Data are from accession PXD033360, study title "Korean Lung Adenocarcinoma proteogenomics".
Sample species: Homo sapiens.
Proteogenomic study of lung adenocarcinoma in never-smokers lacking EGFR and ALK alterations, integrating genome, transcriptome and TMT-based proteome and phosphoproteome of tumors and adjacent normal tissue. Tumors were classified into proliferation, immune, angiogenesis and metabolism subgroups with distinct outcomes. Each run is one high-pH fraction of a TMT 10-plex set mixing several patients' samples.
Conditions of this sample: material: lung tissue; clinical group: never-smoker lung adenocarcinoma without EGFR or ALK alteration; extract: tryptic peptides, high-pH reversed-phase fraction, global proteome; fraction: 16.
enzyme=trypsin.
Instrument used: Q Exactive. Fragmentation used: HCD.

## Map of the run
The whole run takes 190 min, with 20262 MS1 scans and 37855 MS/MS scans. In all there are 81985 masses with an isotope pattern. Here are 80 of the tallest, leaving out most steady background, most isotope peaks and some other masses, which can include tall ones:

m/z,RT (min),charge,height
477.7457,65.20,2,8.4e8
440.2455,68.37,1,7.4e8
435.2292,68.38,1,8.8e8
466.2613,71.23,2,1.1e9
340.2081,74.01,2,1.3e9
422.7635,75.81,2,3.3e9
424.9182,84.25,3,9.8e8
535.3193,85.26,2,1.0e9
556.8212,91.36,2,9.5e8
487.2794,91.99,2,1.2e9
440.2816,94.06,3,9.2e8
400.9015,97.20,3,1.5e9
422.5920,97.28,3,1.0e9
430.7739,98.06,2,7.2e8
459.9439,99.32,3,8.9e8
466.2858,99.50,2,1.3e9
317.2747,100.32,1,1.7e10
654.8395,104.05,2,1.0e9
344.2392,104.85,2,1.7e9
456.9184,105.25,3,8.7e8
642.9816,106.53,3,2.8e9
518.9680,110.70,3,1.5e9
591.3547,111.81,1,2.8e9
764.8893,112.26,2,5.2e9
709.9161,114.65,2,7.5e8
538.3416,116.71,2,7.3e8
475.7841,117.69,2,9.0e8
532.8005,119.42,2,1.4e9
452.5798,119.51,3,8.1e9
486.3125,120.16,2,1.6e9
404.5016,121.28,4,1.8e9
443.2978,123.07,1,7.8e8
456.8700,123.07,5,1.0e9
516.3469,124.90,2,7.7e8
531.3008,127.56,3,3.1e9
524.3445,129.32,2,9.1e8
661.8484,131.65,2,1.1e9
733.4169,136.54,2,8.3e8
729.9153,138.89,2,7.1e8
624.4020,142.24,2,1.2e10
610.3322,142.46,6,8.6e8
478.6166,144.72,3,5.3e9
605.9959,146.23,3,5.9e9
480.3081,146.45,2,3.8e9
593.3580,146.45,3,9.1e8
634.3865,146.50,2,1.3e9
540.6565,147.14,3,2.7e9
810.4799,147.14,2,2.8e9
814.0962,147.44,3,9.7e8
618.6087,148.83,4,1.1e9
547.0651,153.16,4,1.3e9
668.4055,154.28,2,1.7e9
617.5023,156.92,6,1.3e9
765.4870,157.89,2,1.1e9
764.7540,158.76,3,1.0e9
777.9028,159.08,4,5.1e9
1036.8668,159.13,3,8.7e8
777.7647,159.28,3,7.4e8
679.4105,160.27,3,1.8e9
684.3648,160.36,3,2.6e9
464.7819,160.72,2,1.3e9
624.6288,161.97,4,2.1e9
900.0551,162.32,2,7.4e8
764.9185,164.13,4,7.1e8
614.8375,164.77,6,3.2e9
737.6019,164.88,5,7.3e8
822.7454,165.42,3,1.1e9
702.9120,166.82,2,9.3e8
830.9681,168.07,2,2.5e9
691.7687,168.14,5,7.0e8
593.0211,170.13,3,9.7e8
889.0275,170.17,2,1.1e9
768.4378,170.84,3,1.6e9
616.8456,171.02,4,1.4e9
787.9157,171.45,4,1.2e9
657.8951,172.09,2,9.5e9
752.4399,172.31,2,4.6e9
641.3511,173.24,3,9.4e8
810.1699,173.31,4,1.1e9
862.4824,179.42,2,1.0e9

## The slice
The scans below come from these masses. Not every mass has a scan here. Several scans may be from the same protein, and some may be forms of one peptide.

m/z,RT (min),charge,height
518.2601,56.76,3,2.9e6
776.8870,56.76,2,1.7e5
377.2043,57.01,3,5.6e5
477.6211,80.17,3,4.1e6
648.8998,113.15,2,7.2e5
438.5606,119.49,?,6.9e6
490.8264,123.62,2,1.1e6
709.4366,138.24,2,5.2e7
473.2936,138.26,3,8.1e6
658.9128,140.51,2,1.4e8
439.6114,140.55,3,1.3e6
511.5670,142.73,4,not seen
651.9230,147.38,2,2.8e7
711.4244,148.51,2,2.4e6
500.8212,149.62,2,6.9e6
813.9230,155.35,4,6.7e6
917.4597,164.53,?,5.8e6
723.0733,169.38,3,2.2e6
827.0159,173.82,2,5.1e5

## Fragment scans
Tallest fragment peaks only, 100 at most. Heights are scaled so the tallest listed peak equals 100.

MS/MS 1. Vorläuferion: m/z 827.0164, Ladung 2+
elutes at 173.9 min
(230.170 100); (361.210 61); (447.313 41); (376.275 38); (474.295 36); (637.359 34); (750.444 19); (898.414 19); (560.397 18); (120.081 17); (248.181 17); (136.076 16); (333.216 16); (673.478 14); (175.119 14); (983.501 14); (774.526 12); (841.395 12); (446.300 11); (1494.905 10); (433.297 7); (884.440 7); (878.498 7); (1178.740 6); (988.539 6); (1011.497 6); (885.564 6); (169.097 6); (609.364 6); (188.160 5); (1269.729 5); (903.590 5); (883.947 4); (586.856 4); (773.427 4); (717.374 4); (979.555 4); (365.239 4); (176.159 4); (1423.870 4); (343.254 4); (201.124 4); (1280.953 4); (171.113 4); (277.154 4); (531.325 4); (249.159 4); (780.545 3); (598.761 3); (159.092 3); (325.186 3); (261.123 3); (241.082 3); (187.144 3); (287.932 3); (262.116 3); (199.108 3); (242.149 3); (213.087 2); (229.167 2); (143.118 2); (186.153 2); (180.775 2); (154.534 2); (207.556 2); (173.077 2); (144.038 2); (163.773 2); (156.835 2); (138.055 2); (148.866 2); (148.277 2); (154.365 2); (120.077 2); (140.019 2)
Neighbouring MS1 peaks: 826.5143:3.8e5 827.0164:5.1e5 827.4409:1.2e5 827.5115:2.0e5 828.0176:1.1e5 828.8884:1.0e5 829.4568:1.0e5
Fragment ions:
whole tag: 230.170
b1: 361.210
y2: 447.313
y1: 376.275
b2: 474.295
b3: 637.359
b4: 750.444
y3: 560.397
Y immonium: 136.076
a1: 333.216
y4: 673.478
y5: 774.526
a2: 446.300
b5: 878.498
y8: 1178.740
y6-NH3: 885.564
a3: 609.364
b6: 979.555
int(IY): 277.154
int(IY-CO): 249.159
int(LQ): 242.149
Shortlist:
- (tmt)-MIYLQTLLAK(tmt) selected as M+1	0.99

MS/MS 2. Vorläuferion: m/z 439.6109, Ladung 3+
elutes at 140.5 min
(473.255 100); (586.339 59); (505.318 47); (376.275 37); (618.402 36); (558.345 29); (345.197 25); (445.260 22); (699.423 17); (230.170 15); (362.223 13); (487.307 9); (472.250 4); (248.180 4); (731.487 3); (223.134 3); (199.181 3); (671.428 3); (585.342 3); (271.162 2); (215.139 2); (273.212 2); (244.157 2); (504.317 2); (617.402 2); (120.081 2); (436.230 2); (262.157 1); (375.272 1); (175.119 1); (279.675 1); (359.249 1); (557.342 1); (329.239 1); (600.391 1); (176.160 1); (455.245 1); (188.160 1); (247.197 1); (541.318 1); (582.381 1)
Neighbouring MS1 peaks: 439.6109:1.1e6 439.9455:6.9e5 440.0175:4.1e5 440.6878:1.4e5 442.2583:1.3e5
Fragment ions:
b2: 473.255
b3: 586.339
y2: 505.318
y1: 376.275
y3: 618.402
a3: 558.345
b1: 345.197
a2: 445.260
b4: 699.423
whole tag: 230.170
y2-H2O: 487.307
y4: 731.487
a4: 671.428
y2-H2O²⁺: 244.157
y1-NH3: 359.249
y3-H2O: 600.391
b2-H2O: 455.245
Shortlist:
- (tmt)-DQLLLEK(tmt)	0.70
- (tmt)-DQILLEK(tmt)	0.30
These differ only by I and L, which have the same mass.

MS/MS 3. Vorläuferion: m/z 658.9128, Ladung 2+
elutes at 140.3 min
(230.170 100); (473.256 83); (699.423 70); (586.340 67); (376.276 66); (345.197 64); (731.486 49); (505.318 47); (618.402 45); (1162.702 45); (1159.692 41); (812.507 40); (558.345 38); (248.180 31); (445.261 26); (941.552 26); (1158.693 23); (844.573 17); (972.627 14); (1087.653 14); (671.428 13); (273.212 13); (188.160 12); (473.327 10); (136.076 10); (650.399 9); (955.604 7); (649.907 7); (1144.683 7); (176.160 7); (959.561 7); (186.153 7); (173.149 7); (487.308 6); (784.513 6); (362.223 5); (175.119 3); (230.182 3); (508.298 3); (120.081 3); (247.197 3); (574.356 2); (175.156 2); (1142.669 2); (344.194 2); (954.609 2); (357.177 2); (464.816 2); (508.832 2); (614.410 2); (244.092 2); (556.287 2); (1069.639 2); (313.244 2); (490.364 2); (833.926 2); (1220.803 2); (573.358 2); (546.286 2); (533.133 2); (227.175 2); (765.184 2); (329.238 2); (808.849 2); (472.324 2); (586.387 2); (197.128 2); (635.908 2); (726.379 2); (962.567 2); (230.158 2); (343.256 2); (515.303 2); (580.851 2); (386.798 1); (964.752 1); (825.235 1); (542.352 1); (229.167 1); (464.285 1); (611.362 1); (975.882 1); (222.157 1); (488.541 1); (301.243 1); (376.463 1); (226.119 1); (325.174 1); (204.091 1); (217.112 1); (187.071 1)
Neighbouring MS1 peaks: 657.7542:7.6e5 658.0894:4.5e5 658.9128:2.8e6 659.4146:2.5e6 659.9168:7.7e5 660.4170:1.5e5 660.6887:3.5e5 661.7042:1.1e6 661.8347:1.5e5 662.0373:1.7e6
Fragment ions:
whole tag: 230.170
b2: 473.256
b4: 699.423
b3: 586.340
y1: 376.276
b1: 345.197
y4: 731.486
y2: 505.318
y3: 618.402
b5: 812.507
a3: 558.345
a2: 445.261
b6: 941.552
y5: 844.573
y6: 972.627
a4: 671.428
precursor-NH3²⁺: 650.399
y6-NH3: 955.604
precursor-H2O²⁺: 649.907
y2-H2O: 487.308
a5: 784.513
y6-H2O: 954.609
int(LL): 227.175
Shortlist:
- (tmt)-DQLLLEK(tmt)	0.70
- (tmt)-DQILLEK(tmt)	0.30
These differ only by I and L, which have the same mass.

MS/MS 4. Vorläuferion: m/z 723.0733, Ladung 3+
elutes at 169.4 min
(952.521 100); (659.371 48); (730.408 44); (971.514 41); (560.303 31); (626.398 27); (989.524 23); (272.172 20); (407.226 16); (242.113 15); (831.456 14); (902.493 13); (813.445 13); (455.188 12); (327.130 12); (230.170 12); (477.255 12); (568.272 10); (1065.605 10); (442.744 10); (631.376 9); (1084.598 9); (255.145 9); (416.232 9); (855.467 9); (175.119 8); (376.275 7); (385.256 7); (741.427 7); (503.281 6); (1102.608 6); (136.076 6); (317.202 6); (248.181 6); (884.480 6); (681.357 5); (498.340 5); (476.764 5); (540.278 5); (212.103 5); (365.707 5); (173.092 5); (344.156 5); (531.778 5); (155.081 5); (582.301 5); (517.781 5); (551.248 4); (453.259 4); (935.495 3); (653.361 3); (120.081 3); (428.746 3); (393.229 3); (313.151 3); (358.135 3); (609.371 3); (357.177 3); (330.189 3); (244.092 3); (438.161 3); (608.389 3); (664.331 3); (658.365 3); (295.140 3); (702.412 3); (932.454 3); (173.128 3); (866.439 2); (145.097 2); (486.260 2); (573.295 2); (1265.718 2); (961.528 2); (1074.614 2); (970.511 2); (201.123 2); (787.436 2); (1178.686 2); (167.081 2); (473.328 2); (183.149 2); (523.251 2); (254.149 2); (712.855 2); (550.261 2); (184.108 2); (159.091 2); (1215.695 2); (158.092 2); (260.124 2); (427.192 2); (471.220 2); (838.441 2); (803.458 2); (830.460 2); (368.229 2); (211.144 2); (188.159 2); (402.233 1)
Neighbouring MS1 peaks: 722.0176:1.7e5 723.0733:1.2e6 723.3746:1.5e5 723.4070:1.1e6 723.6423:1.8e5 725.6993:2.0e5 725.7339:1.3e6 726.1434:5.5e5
Fragment ions:
y8: 952.521
b4: 659.371
b5: 730.408
b8-H2O: 971.514
b3: 560.303
y5: 626.398
b8: 989.524
y2: 272.172
int(TAS-H2O): 242.113
b6: 831.456
b7: 902.493
b6-H2O: 813.445
int(PNDQ): 455.188
int(PND): 327.130
whole tag: 230.170
int(PNDQL): 568.272
y9: 1065.605
a4: 631.376
b9-H2O: 1084.598
y2-NH3: 255.145
y7: 855.467
y1: 175.119
y3: 385.256
y6: 741.427
b2: 503.281
b9: 1102.608
b1: 317.202
b7-H2O: 884.480
int(PNDQLL): 681.357
y4: 498.340
y8²⁺: 476.764
int(PN): 212.103
int(AT): 173.092
int(AT-H2O): 155.081
y8-NH3: 935.495
int(NDQ): 358.135
y5-NH3: 609.371
int(DQL): 357.177
int(DQ): 244.092
a5: 702.412
int(SL-CO): 173.128
int(AT-CO): 145.097
y11: 1265.718
a8: 961.528
a9: 1074.614
int(SL): 201.123
y10: 1178.686
int(IP-CO): 183.149
int(PN-CO): 184.108
W immonium: 159.091
b10: 1215.695
y1-NH3: 158.092
int(TAS): 260.124
int(NDQL): 471.220
y7-NH3: 838.441
a6: 803.458
y3-NH3: 368.229
int(IP): 211.144
Shortlist:
- (tmt)-SWGVATASLIPNDQLLPR	0.99

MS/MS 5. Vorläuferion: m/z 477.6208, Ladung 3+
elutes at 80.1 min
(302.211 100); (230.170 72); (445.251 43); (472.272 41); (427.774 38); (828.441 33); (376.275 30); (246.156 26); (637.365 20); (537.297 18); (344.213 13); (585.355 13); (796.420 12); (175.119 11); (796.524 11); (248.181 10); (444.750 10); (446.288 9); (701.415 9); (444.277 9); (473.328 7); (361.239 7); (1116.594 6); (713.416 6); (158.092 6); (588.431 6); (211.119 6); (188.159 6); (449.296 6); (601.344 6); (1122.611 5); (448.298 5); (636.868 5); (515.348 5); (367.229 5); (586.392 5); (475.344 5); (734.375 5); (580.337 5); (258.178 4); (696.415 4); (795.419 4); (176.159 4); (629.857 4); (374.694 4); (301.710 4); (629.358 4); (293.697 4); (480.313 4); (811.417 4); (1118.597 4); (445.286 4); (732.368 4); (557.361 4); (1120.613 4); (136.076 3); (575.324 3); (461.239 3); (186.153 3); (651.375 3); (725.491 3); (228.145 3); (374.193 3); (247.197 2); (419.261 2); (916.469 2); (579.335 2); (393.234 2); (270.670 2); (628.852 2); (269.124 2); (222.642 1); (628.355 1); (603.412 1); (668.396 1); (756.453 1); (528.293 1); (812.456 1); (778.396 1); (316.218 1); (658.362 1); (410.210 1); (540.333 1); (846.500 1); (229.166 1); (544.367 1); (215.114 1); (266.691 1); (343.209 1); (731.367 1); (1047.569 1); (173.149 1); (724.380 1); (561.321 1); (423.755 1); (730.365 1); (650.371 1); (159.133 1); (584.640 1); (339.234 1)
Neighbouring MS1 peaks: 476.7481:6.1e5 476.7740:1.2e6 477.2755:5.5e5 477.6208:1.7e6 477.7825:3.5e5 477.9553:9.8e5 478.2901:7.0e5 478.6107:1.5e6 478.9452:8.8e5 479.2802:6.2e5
Fragment ions:
y3²⁺: 302.211
whole tag: 230.170
b2: 472.272
b5: 828.441
y1: 376.275
b1: 344.213
b3: 585.355
y4-NH3: 701.415
a2: 444.277
b4: 713.416
y2-NH3: 515.348
y3-NH3: 586.392
y2-NH3²⁺: 258.178
y3-NH3²⁺: 293.697
b5-NH3: 811.417
a3: 557.361
y3: 603.412
b7²⁺: 528.293
a1: 316.218
y5: 846.500
y2²⁺: 266.691
y5²⁺: 423.755
Shortlist:
- (tmt)-NQIQDARK(tmt)	0.99

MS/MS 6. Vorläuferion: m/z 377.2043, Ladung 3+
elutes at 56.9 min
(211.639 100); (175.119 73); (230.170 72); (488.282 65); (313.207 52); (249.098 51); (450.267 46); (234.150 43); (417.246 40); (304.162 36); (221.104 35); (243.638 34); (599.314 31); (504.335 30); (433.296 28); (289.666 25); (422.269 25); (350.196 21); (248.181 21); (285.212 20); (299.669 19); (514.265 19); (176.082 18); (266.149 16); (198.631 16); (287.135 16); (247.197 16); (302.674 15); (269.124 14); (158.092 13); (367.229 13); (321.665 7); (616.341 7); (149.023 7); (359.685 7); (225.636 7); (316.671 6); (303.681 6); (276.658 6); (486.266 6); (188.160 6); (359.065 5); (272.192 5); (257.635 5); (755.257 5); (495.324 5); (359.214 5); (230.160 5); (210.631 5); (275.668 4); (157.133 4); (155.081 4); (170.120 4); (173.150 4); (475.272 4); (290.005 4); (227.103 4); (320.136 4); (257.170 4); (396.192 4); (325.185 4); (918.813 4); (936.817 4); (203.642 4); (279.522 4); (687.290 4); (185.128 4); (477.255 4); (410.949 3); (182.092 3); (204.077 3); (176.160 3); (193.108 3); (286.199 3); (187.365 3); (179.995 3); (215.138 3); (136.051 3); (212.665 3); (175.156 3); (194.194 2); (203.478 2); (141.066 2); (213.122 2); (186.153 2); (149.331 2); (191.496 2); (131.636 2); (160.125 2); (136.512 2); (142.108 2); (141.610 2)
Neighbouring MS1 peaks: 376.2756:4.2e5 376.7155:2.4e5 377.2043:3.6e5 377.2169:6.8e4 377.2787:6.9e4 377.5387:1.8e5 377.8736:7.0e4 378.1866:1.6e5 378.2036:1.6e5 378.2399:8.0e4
Fragment ions:
y1: 175.119
whole tag: 230.170
y4: 488.282
b2-CH4SO: 450.267
y3: 417.246
y2: 304.162
y5-NH3: 599.314
y5-H2O²⁺: 299.669
b2: 514.265
y2-NH3: 287.135
y1-NH3: 158.092
b3²⁺: 321.665
y5: 616.341
a2: 486.266
b2²⁺: 257.635
Shortlist:
- (tmt)-M(ox)HQAIER	0.60

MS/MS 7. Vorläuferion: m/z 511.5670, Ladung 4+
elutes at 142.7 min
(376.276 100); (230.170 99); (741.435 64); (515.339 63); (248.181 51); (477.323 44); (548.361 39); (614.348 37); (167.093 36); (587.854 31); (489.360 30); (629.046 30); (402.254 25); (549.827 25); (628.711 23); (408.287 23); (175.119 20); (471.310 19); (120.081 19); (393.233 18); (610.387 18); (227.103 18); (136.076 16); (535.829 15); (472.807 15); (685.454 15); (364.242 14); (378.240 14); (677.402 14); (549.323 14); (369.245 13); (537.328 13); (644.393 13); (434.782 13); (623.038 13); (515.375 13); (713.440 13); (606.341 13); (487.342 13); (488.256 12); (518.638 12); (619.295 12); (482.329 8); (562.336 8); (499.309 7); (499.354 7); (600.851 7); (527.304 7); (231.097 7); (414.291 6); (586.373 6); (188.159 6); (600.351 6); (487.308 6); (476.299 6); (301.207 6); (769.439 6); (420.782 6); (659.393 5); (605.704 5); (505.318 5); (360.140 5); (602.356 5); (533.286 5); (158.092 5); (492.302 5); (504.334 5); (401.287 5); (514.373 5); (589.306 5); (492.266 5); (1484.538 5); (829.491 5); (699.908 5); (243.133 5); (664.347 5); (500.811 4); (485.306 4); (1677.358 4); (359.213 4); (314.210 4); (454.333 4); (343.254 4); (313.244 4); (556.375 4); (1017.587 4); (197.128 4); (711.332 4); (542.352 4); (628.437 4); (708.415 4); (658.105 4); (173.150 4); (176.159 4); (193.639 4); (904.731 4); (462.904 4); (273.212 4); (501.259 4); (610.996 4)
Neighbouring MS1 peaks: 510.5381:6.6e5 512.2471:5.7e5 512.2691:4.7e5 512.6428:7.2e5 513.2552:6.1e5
Fragment ions:
y1: 376.276
whole tag: 230.170
b8²⁺: 614.348
y8²⁺: 587.854
y2: 489.360
b7²⁺: 549.827
y5²⁺: 408.287
b3-NH3: 610.387
y6²⁺: 472.807
y4-NH3: 685.454
b4²⁺: 378.240
y7²⁺: 537.328
y9²⁺: 644.393
b5²⁺: 434.782
b11³⁺: 518.638
b2-NH3: 482.329
b2: 499.354
b6-H2O²⁺: 476.299
int(TEE): 360.140
y10-NH3²⁺: 699.908
b6²⁺: 485.306
b3²⁺: 314.210
y3-NH3: 628.437
b1²⁺: 193.639
Shortlist:
- (tmt)-RIQQLTEEIGRLK(tmt) selected as M+1	0.99

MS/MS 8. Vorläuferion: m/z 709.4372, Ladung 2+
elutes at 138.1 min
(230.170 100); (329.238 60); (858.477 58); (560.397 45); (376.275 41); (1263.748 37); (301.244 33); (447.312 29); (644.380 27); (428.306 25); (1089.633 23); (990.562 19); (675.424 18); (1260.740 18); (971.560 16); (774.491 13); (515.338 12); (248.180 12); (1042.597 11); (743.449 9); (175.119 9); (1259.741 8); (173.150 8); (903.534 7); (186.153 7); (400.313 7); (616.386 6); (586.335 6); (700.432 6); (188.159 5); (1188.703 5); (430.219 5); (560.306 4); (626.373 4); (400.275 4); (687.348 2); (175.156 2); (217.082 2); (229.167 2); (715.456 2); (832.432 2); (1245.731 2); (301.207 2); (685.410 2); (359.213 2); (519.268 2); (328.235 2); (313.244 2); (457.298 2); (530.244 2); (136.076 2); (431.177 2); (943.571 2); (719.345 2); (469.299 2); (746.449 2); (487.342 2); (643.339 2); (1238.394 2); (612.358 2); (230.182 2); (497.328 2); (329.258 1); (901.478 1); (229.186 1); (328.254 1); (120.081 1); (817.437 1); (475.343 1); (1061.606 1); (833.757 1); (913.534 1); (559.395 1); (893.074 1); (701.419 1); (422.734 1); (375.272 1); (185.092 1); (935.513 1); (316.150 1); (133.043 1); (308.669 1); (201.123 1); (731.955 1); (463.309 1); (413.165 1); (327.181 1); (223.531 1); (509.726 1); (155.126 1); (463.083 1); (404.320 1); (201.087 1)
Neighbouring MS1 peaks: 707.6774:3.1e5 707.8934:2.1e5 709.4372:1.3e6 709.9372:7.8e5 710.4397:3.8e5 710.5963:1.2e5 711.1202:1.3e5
Fragment ions:
whole tag: 230.170
b1: 329.238
b6: 858.477
y3: 560.397
y1: 376.275
a1: 301.244
y2: 447.312
b4: 644.380
b2: 428.306
y8: 1089.633
y7: 990.562
y4: 675.424
b7: 971.560
y5: 774.491
b3: 515.338
b8: 1042.597
b5: 743.449
y6: 903.534
a2: 400.313
a4: 616.386
precursor-H2O²⁺: 700.432
b4-H2O: 626.373
int(SE): 217.082
a5: 715.456
int(SEVD): 431.177
a7: 943.571
a3: 487.342
b3-H2O: 497.328
int(VSE): 316.150
Shortlist:
- (tmt)-VVSEVDIAK(tmt)	0.99

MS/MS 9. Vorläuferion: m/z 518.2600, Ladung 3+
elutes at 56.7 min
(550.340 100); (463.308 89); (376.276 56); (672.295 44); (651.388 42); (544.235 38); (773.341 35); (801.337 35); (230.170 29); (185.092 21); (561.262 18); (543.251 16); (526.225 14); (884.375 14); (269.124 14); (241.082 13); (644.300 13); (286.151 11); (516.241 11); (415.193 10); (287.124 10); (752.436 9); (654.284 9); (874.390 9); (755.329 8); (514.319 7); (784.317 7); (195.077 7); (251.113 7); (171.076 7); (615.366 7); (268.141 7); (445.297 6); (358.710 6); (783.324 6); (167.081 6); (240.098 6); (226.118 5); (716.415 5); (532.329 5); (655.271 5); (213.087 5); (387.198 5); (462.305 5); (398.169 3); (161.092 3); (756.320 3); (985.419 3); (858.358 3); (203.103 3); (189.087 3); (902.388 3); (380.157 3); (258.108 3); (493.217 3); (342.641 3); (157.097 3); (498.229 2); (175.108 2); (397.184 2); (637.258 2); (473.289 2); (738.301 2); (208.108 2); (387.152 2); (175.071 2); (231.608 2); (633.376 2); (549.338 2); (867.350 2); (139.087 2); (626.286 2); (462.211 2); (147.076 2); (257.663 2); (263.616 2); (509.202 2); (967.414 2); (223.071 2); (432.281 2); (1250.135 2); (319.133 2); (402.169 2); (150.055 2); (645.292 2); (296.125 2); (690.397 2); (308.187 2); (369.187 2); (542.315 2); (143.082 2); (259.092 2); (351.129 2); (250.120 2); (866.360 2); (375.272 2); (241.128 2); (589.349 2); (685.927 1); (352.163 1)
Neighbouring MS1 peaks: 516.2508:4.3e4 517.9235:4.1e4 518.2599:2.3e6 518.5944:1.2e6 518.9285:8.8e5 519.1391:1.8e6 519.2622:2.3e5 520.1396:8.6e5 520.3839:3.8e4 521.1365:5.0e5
Fragment ions:
y3: 550.340
y2: 463.308
y1: 376.276
b5: 672.295
y4: 651.388
b4: 544.235
a6: 773.341
b6: 801.337
whole tag: 230.170
int(TT-H2O): 185.092
int(REEQ): 543.251
b4-H2O: 526.225
b7-H2O: 884.375
b2-NH3: 269.124
int(EE-H2O): 241.082
a5: 644.300
b2: 286.151
a4: 516.241
b3: 415.193
y5: 752.436
b5-H2O: 654.284
a7: 874.390
b6-NH3: 784.317
int(TS-H2O): 171.076
b2-H2O: 268.141
y2-H2O: 445.297
b6-H2O: 783.324
int(EQ-H2O): 240.098
y3-H2O: 532.329
b5-NH3: 655.271
a3: 387.198
b3-NH3: 398.169
int(TS-CO): 161.092
b8-H2O: 985.419
int(TT): 203.103
int(TS): 189.087
b7: 902.388
int(EQ): 258.108
b8-H2O²⁺: 493.217
int(TT-CO): 175.108
b3-H2O: 397.184
int(EEQ): 387.152
int(SS): 175.071
y4-H2O: 633.376
int(SS-CO): 147.076
b4-H2O²⁺: 263.616
int(EE): 259.092
Shortlist:
- EREEQETTSSK(tmt)	0.99

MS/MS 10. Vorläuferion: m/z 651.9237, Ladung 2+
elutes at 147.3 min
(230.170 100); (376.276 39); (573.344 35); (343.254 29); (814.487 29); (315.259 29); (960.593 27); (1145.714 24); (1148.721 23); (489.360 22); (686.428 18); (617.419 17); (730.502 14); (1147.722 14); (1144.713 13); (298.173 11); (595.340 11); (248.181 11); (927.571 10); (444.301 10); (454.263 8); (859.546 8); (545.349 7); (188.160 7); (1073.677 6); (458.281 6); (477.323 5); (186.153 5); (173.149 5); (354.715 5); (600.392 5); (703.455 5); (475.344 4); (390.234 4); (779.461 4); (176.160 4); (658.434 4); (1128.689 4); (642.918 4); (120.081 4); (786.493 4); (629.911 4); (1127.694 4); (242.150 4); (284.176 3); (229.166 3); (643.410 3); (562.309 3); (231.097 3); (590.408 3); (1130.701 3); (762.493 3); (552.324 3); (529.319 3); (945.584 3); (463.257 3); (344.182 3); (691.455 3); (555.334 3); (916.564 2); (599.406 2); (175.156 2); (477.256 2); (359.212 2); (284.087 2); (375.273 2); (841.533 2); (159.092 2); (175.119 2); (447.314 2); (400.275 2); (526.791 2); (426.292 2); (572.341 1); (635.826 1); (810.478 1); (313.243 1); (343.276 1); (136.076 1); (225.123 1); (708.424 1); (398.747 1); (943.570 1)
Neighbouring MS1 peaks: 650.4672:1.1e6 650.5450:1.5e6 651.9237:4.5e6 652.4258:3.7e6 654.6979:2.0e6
Fragment ions:
whole tag: 230.170
y1: 376.276
b3: 573.344
b1: 343.254
b5: 814.487
a1: 315.259
y6: 960.593
y2: 489.360
b4: 686.428
y3: 617.419
y4: 730.502
b6: 927.571
b2: 444.301
y5: 859.546
a3: 545.349
y3-NH3: 600.392
a4: 658.434
precursor-H2O²⁺: 642.918
a5: 786.493
int(LQ): 242.150
precursor-NH3²⁺: 643.410
int(TE): 231.097
int(TEL): 344.182
b3-H2O: 555.334
y3-H2O: 599.406
y5-H2O: 841.533
b2-H2O: 426.292
y6-NH3: 943.570
Shortlist:
- (tmt)-ITELQLK(tmt)	0.99

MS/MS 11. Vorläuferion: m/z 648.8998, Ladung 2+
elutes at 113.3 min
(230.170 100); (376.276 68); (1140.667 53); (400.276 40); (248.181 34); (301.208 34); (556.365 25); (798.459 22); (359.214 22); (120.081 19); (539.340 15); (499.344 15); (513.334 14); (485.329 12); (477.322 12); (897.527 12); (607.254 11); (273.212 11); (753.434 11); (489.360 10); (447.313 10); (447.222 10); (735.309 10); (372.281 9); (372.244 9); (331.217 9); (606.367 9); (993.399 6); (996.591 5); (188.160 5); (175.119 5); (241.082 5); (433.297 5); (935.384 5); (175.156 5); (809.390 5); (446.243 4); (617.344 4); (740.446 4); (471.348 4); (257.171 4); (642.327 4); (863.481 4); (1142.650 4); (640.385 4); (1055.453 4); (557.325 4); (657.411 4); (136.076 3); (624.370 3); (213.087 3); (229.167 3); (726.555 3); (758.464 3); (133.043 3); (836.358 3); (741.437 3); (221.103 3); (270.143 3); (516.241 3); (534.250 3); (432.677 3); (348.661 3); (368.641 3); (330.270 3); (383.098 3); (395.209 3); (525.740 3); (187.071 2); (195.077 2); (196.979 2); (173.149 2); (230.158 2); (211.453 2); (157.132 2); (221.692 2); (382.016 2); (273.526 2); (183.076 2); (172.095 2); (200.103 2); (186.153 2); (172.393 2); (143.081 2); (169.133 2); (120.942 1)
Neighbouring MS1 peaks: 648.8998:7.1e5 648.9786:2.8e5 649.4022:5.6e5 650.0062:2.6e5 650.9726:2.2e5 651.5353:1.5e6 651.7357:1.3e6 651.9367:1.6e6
Fragment ions:
whole tag: 230.170
y1: 376.276
b2: 400.276
b1: 301.208
b4: 556.365
y5: 798.459
y2: 539.340
b3: 499.344
y6: 897.527
a1: 273.212
a2: 372.281
y7: 996.591
b6-H2O: 740.446
a3: 471.348
y3: 640.385
b5: 657.411
Y immonium: 136.076
b6: 758.464
y4: 741.437
Shortlist:
- (tmt)-AVVGTTYK(tmt)	0.99
Probably mixed in: (tmt)-GC(cam)C(cam)QEEAQFETK(tmt) (3+), giving b2 447.222, y2 477.322, y3 606.367, b3 607.254, b4 735.309, y4 753.434, b6 993.399

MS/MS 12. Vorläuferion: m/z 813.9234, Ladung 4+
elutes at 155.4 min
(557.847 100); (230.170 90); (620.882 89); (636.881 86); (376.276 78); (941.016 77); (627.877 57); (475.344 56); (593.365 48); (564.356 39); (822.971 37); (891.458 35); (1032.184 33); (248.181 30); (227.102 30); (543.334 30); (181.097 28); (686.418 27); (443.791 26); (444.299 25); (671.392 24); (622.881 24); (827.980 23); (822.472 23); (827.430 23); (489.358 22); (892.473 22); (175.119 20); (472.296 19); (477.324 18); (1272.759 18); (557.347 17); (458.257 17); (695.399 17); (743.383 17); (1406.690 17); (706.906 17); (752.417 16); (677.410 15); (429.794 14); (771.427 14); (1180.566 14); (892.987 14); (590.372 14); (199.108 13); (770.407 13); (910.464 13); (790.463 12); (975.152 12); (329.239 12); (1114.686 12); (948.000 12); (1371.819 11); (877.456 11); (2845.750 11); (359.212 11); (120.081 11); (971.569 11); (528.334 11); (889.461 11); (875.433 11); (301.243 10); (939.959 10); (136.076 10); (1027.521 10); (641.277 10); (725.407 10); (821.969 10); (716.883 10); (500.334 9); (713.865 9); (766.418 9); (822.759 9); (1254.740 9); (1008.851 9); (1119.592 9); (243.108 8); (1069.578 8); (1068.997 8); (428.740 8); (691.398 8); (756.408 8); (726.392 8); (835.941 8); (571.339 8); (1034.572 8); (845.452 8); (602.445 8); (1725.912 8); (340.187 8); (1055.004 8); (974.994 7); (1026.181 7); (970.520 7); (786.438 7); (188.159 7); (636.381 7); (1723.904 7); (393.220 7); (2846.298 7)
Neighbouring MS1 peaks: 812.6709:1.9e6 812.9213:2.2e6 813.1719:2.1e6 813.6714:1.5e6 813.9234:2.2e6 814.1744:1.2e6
Fragment ions:
whole tag: 230.170
y1: 376.276
y5²⁺: 444.299
y8²⁺: 622.881
y2: 489.358
y13²⁺: 910.464
b5: 790.463
y22³⁺: 975.152
b1: 329.239
b3: 528.334
b13²⁺: 875.433
a1: 301.243
b14²⁺: 939.959
Y immonium: 136.076
b10²⁺: 716.883
a3: 500.334
y21⁴⁺: 713.865
b16²⁺: 1068.997
b4: 691.398
y12-H2O²⁺: 835.941
y3: 602.445
y14²⁺: 974.994
Shortlist:
- (tmt)-VAQYVVREEEMGEEEEVEREIIK(tmt) selected as M+1	0.90

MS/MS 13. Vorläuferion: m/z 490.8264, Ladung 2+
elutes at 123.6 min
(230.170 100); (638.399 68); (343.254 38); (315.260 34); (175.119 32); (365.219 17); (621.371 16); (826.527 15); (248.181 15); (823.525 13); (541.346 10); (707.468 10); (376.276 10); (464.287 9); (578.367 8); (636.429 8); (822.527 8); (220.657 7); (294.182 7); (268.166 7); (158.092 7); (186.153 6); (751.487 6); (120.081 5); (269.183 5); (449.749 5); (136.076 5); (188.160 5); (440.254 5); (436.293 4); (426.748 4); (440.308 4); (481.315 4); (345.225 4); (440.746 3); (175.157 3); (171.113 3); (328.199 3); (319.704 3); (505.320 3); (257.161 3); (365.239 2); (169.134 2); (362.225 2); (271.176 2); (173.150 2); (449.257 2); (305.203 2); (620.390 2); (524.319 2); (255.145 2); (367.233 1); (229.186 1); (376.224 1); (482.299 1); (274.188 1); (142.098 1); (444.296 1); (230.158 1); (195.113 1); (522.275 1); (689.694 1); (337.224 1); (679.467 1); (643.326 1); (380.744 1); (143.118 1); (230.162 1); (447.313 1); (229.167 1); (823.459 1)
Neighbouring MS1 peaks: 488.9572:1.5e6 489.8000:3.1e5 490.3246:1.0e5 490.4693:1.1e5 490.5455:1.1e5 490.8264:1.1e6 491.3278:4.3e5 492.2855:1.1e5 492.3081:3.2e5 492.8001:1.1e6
Fragment ions:
whole tag: 230.170
y6: 638.399
b1: 343.254
a1: 315.260
y1: 175.119
int(PPVA): 365.219
y6-NH3: 621.371
y5: 541.346
b5: 707.468
int(PPVAV): 464.287
b4: 636.429
int(PPV): 294.182
int(PVA): 268.166
y1-NH3: 158.092
b2: 440.308
y3: 345.225
int(VA): 171.113
y3-NH3: 328.199
y6²⁺: 319.704
y2-NH3: 257.161
y5²⁺: 271.176
y5-NH3: 524.319
int(PVAV): 367.233
y2: 274.188
y4: 444.296
int(PP): 195.113
a5: 679.467
int(VA-CO): 143.118
Shortlist:
- (tmt)-IPPVAVR	0.95
- (tmt)-LPPVAVR	0.05
These differ only by I and L, which have the same mass.

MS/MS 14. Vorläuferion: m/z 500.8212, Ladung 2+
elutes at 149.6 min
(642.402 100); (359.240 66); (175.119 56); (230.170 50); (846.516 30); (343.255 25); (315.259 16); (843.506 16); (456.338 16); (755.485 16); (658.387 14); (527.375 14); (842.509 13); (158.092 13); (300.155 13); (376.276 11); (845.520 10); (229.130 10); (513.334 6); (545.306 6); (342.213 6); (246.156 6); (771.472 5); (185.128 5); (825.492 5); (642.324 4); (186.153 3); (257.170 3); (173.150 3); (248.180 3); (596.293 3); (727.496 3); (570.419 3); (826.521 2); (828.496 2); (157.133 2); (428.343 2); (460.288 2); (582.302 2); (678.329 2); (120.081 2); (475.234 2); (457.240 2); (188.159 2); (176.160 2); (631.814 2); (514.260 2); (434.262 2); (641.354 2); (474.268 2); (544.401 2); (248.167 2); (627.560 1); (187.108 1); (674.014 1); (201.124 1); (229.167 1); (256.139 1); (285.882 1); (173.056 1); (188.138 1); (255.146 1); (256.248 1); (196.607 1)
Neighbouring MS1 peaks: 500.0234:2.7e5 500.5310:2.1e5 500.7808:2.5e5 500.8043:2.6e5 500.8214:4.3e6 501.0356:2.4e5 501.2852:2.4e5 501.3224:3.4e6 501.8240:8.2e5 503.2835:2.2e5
Fragment ions:
b4: 642.402
y3: 359.240
y1: 175.119
whole tag: 230.170
b1: 343.255
a1: 315.259
b2: 456.338
b5: 755.485
y6: 658.387
b3: 527.375
y1-NH3: 158.092
int(LAD): 300.155
y2-NH3: 229.130
y5: 545.306
y3-NH3: 342.213
y2: 246.156
int(LA): 185.128
a5: 727.496
b6: 826.521
int(LA-CO): 157.133
a2: 428.343
y4-NH3: 457.240
y6-NH3: 641.354
y4: 474.268
Shortlist:
- (tmt)-LLADLAR	0.99

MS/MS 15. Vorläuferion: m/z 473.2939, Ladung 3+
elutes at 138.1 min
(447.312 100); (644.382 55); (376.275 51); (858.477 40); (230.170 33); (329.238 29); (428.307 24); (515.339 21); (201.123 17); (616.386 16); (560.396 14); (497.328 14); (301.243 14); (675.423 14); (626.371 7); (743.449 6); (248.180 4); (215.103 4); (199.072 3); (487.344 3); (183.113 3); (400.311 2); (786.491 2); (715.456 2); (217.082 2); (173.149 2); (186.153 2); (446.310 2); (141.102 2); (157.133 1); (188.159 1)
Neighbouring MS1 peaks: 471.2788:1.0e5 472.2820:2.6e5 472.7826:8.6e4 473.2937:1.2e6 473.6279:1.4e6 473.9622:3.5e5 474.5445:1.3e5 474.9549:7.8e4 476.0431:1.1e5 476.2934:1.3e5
Same neutral mass as scan 8, in a different charge state and at about the same time. Shared peaks include scan 8's b3, b4, b5, b6, y1, y2, y3 and y4.
Fragment ions:
y2: 447.312
b4: 644.382
y1: 376.275
b6: 858.477
whole tag: 230.170
b1: 329.238
b2: 428.307
b3: 515.339
a4: 616.386
y3: 560.396
b3-H2O: 497.328
a1: 301.243
y4: 675.423
b4-H2O: 626.371
b5: 743.449
int(VD): 215.103
int(SE-H2O): 199.072
a3: 487.344
a2: 400.311
a5: 715.456
int(SE): 217.082
Shortlist:
- (tmt)-VVSEVDIAK(tmt)	0.99

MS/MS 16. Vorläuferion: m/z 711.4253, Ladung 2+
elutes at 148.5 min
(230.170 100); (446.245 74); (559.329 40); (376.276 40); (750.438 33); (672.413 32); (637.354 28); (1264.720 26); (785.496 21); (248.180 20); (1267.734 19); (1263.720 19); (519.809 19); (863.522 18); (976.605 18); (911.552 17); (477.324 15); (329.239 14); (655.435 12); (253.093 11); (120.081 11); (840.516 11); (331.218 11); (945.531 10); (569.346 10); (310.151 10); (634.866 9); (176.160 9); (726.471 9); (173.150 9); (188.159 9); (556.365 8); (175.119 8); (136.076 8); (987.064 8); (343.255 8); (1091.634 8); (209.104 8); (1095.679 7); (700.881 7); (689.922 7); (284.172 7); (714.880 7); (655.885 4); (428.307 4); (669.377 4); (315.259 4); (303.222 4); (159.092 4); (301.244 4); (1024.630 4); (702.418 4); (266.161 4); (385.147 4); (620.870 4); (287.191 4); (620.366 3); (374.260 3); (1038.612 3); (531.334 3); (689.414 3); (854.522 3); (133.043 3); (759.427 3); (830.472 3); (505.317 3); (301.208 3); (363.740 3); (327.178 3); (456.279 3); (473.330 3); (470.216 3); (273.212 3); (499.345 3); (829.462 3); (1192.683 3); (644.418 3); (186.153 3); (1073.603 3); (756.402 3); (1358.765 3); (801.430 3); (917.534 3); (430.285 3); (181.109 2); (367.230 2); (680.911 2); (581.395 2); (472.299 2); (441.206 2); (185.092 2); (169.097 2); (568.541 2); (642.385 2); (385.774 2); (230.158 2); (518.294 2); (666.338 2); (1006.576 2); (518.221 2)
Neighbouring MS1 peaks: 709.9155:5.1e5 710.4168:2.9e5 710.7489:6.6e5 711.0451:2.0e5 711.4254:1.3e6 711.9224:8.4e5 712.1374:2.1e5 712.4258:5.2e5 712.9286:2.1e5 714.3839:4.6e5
Fragment ions:
whole tag: 230.170
b2: 446.245
b3: 559.329
y1: 376.276
y4: 750.438
b4: 672.413
y3: 637.354
b5: 785.496
y5: 863.522
y6: 976.605
y2: 477.324
b1: 331.218
b6: 945.531
y7: 1091.634
a1: 303.222
precursor-H2O²⁺: 702.418
a3: 531.334
C(cam) immonium: 133.043
a4: 644.418
a6: 917.534
Shortlist:
- (tmt)-TDLLLC(cam)TK(tmt)	0.99

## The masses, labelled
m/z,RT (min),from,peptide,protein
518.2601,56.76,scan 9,EREEQETTSSK(tmt),TPR
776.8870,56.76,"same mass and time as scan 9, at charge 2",EREEQETTSSK(tmt),TPR
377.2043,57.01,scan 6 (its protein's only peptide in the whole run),(tmt)-M(ox)HQAIER (uncertain),"IL32, if the peptide is right (rests on one peptide)"
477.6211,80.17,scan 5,(tmt)-NQIQDARK(tmt),GNB4
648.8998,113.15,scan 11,(tmt)-AVVGTTYK(tmt),CAPRIN2
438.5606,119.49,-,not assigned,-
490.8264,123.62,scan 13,(tmt)-IPPVAVR,CHD4 (or a close relative)
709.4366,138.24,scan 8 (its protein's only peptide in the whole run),(tmt)-VVSEVDIAK(tmt),MX1 (rests on one peptide)
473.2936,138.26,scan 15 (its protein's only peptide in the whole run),(tmt)-VVSEVDIAK(tmt),MX1 (rests on one peptide)
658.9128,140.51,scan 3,(tmt)-DQLLLEK(tmt) (I or L uncertain),TPR (or a close relative)
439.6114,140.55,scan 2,(tmt)-DQLLLEK(tmt) (I or L uncertain),TPR (or a close relative)
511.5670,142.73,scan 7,(tmt)-RIQQLTEEIGRLK(tmt) selected as M+1,TPR
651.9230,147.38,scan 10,(tmt)-ITELQLK(tmt),TPR
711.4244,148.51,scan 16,(tmt)-TDLLLC(cam)TK(tmt),BCR
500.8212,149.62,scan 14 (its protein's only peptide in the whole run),(tmt)-LLADLAR,NMRAL1 (rests on one peptide)
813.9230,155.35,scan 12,(tmt)-VAQYVVREEEMGEEEEVEREIIK(tmt) selected as M+1,CHD4
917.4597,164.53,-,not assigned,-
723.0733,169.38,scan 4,(tmt)-SWGVATASLIPNDQLLPR,CAPRIN2
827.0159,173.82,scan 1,(tmt)-MIYLQTLLAK(tmt) selected as M+1,BCR

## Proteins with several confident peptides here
- Scans 1 and 16: 2 peptides of Breakpoint cluster region protein (BCR, P11274). These scans cover residues 56-65 and 732-739 of its 1271 residues.
- Scans 2, 3, 7, 9 and 10: 4 peptides of Nucleoprotein TPR (TPR, P12270). These scans cover residues 407-413, 565-582 and 1367-1379 of its 2363 residues. 1 of the peptides could also come from a close relative.
- Scans 4 and 11: 2 peptides of Caprin-2 (CAPRIN2, Q6IMN6). These scans cover residues 292-299 and 569-586 of its 1127 residues.
- Scans 12 and 13: 2 peptides of Chromodomain-helicase-DNA-binding protein 4 (CHD4, Q14839). These scans cover residues 1282-1304 and 1878-1884 of its 1912 residues. 1 of the peptides could also come from a close relative.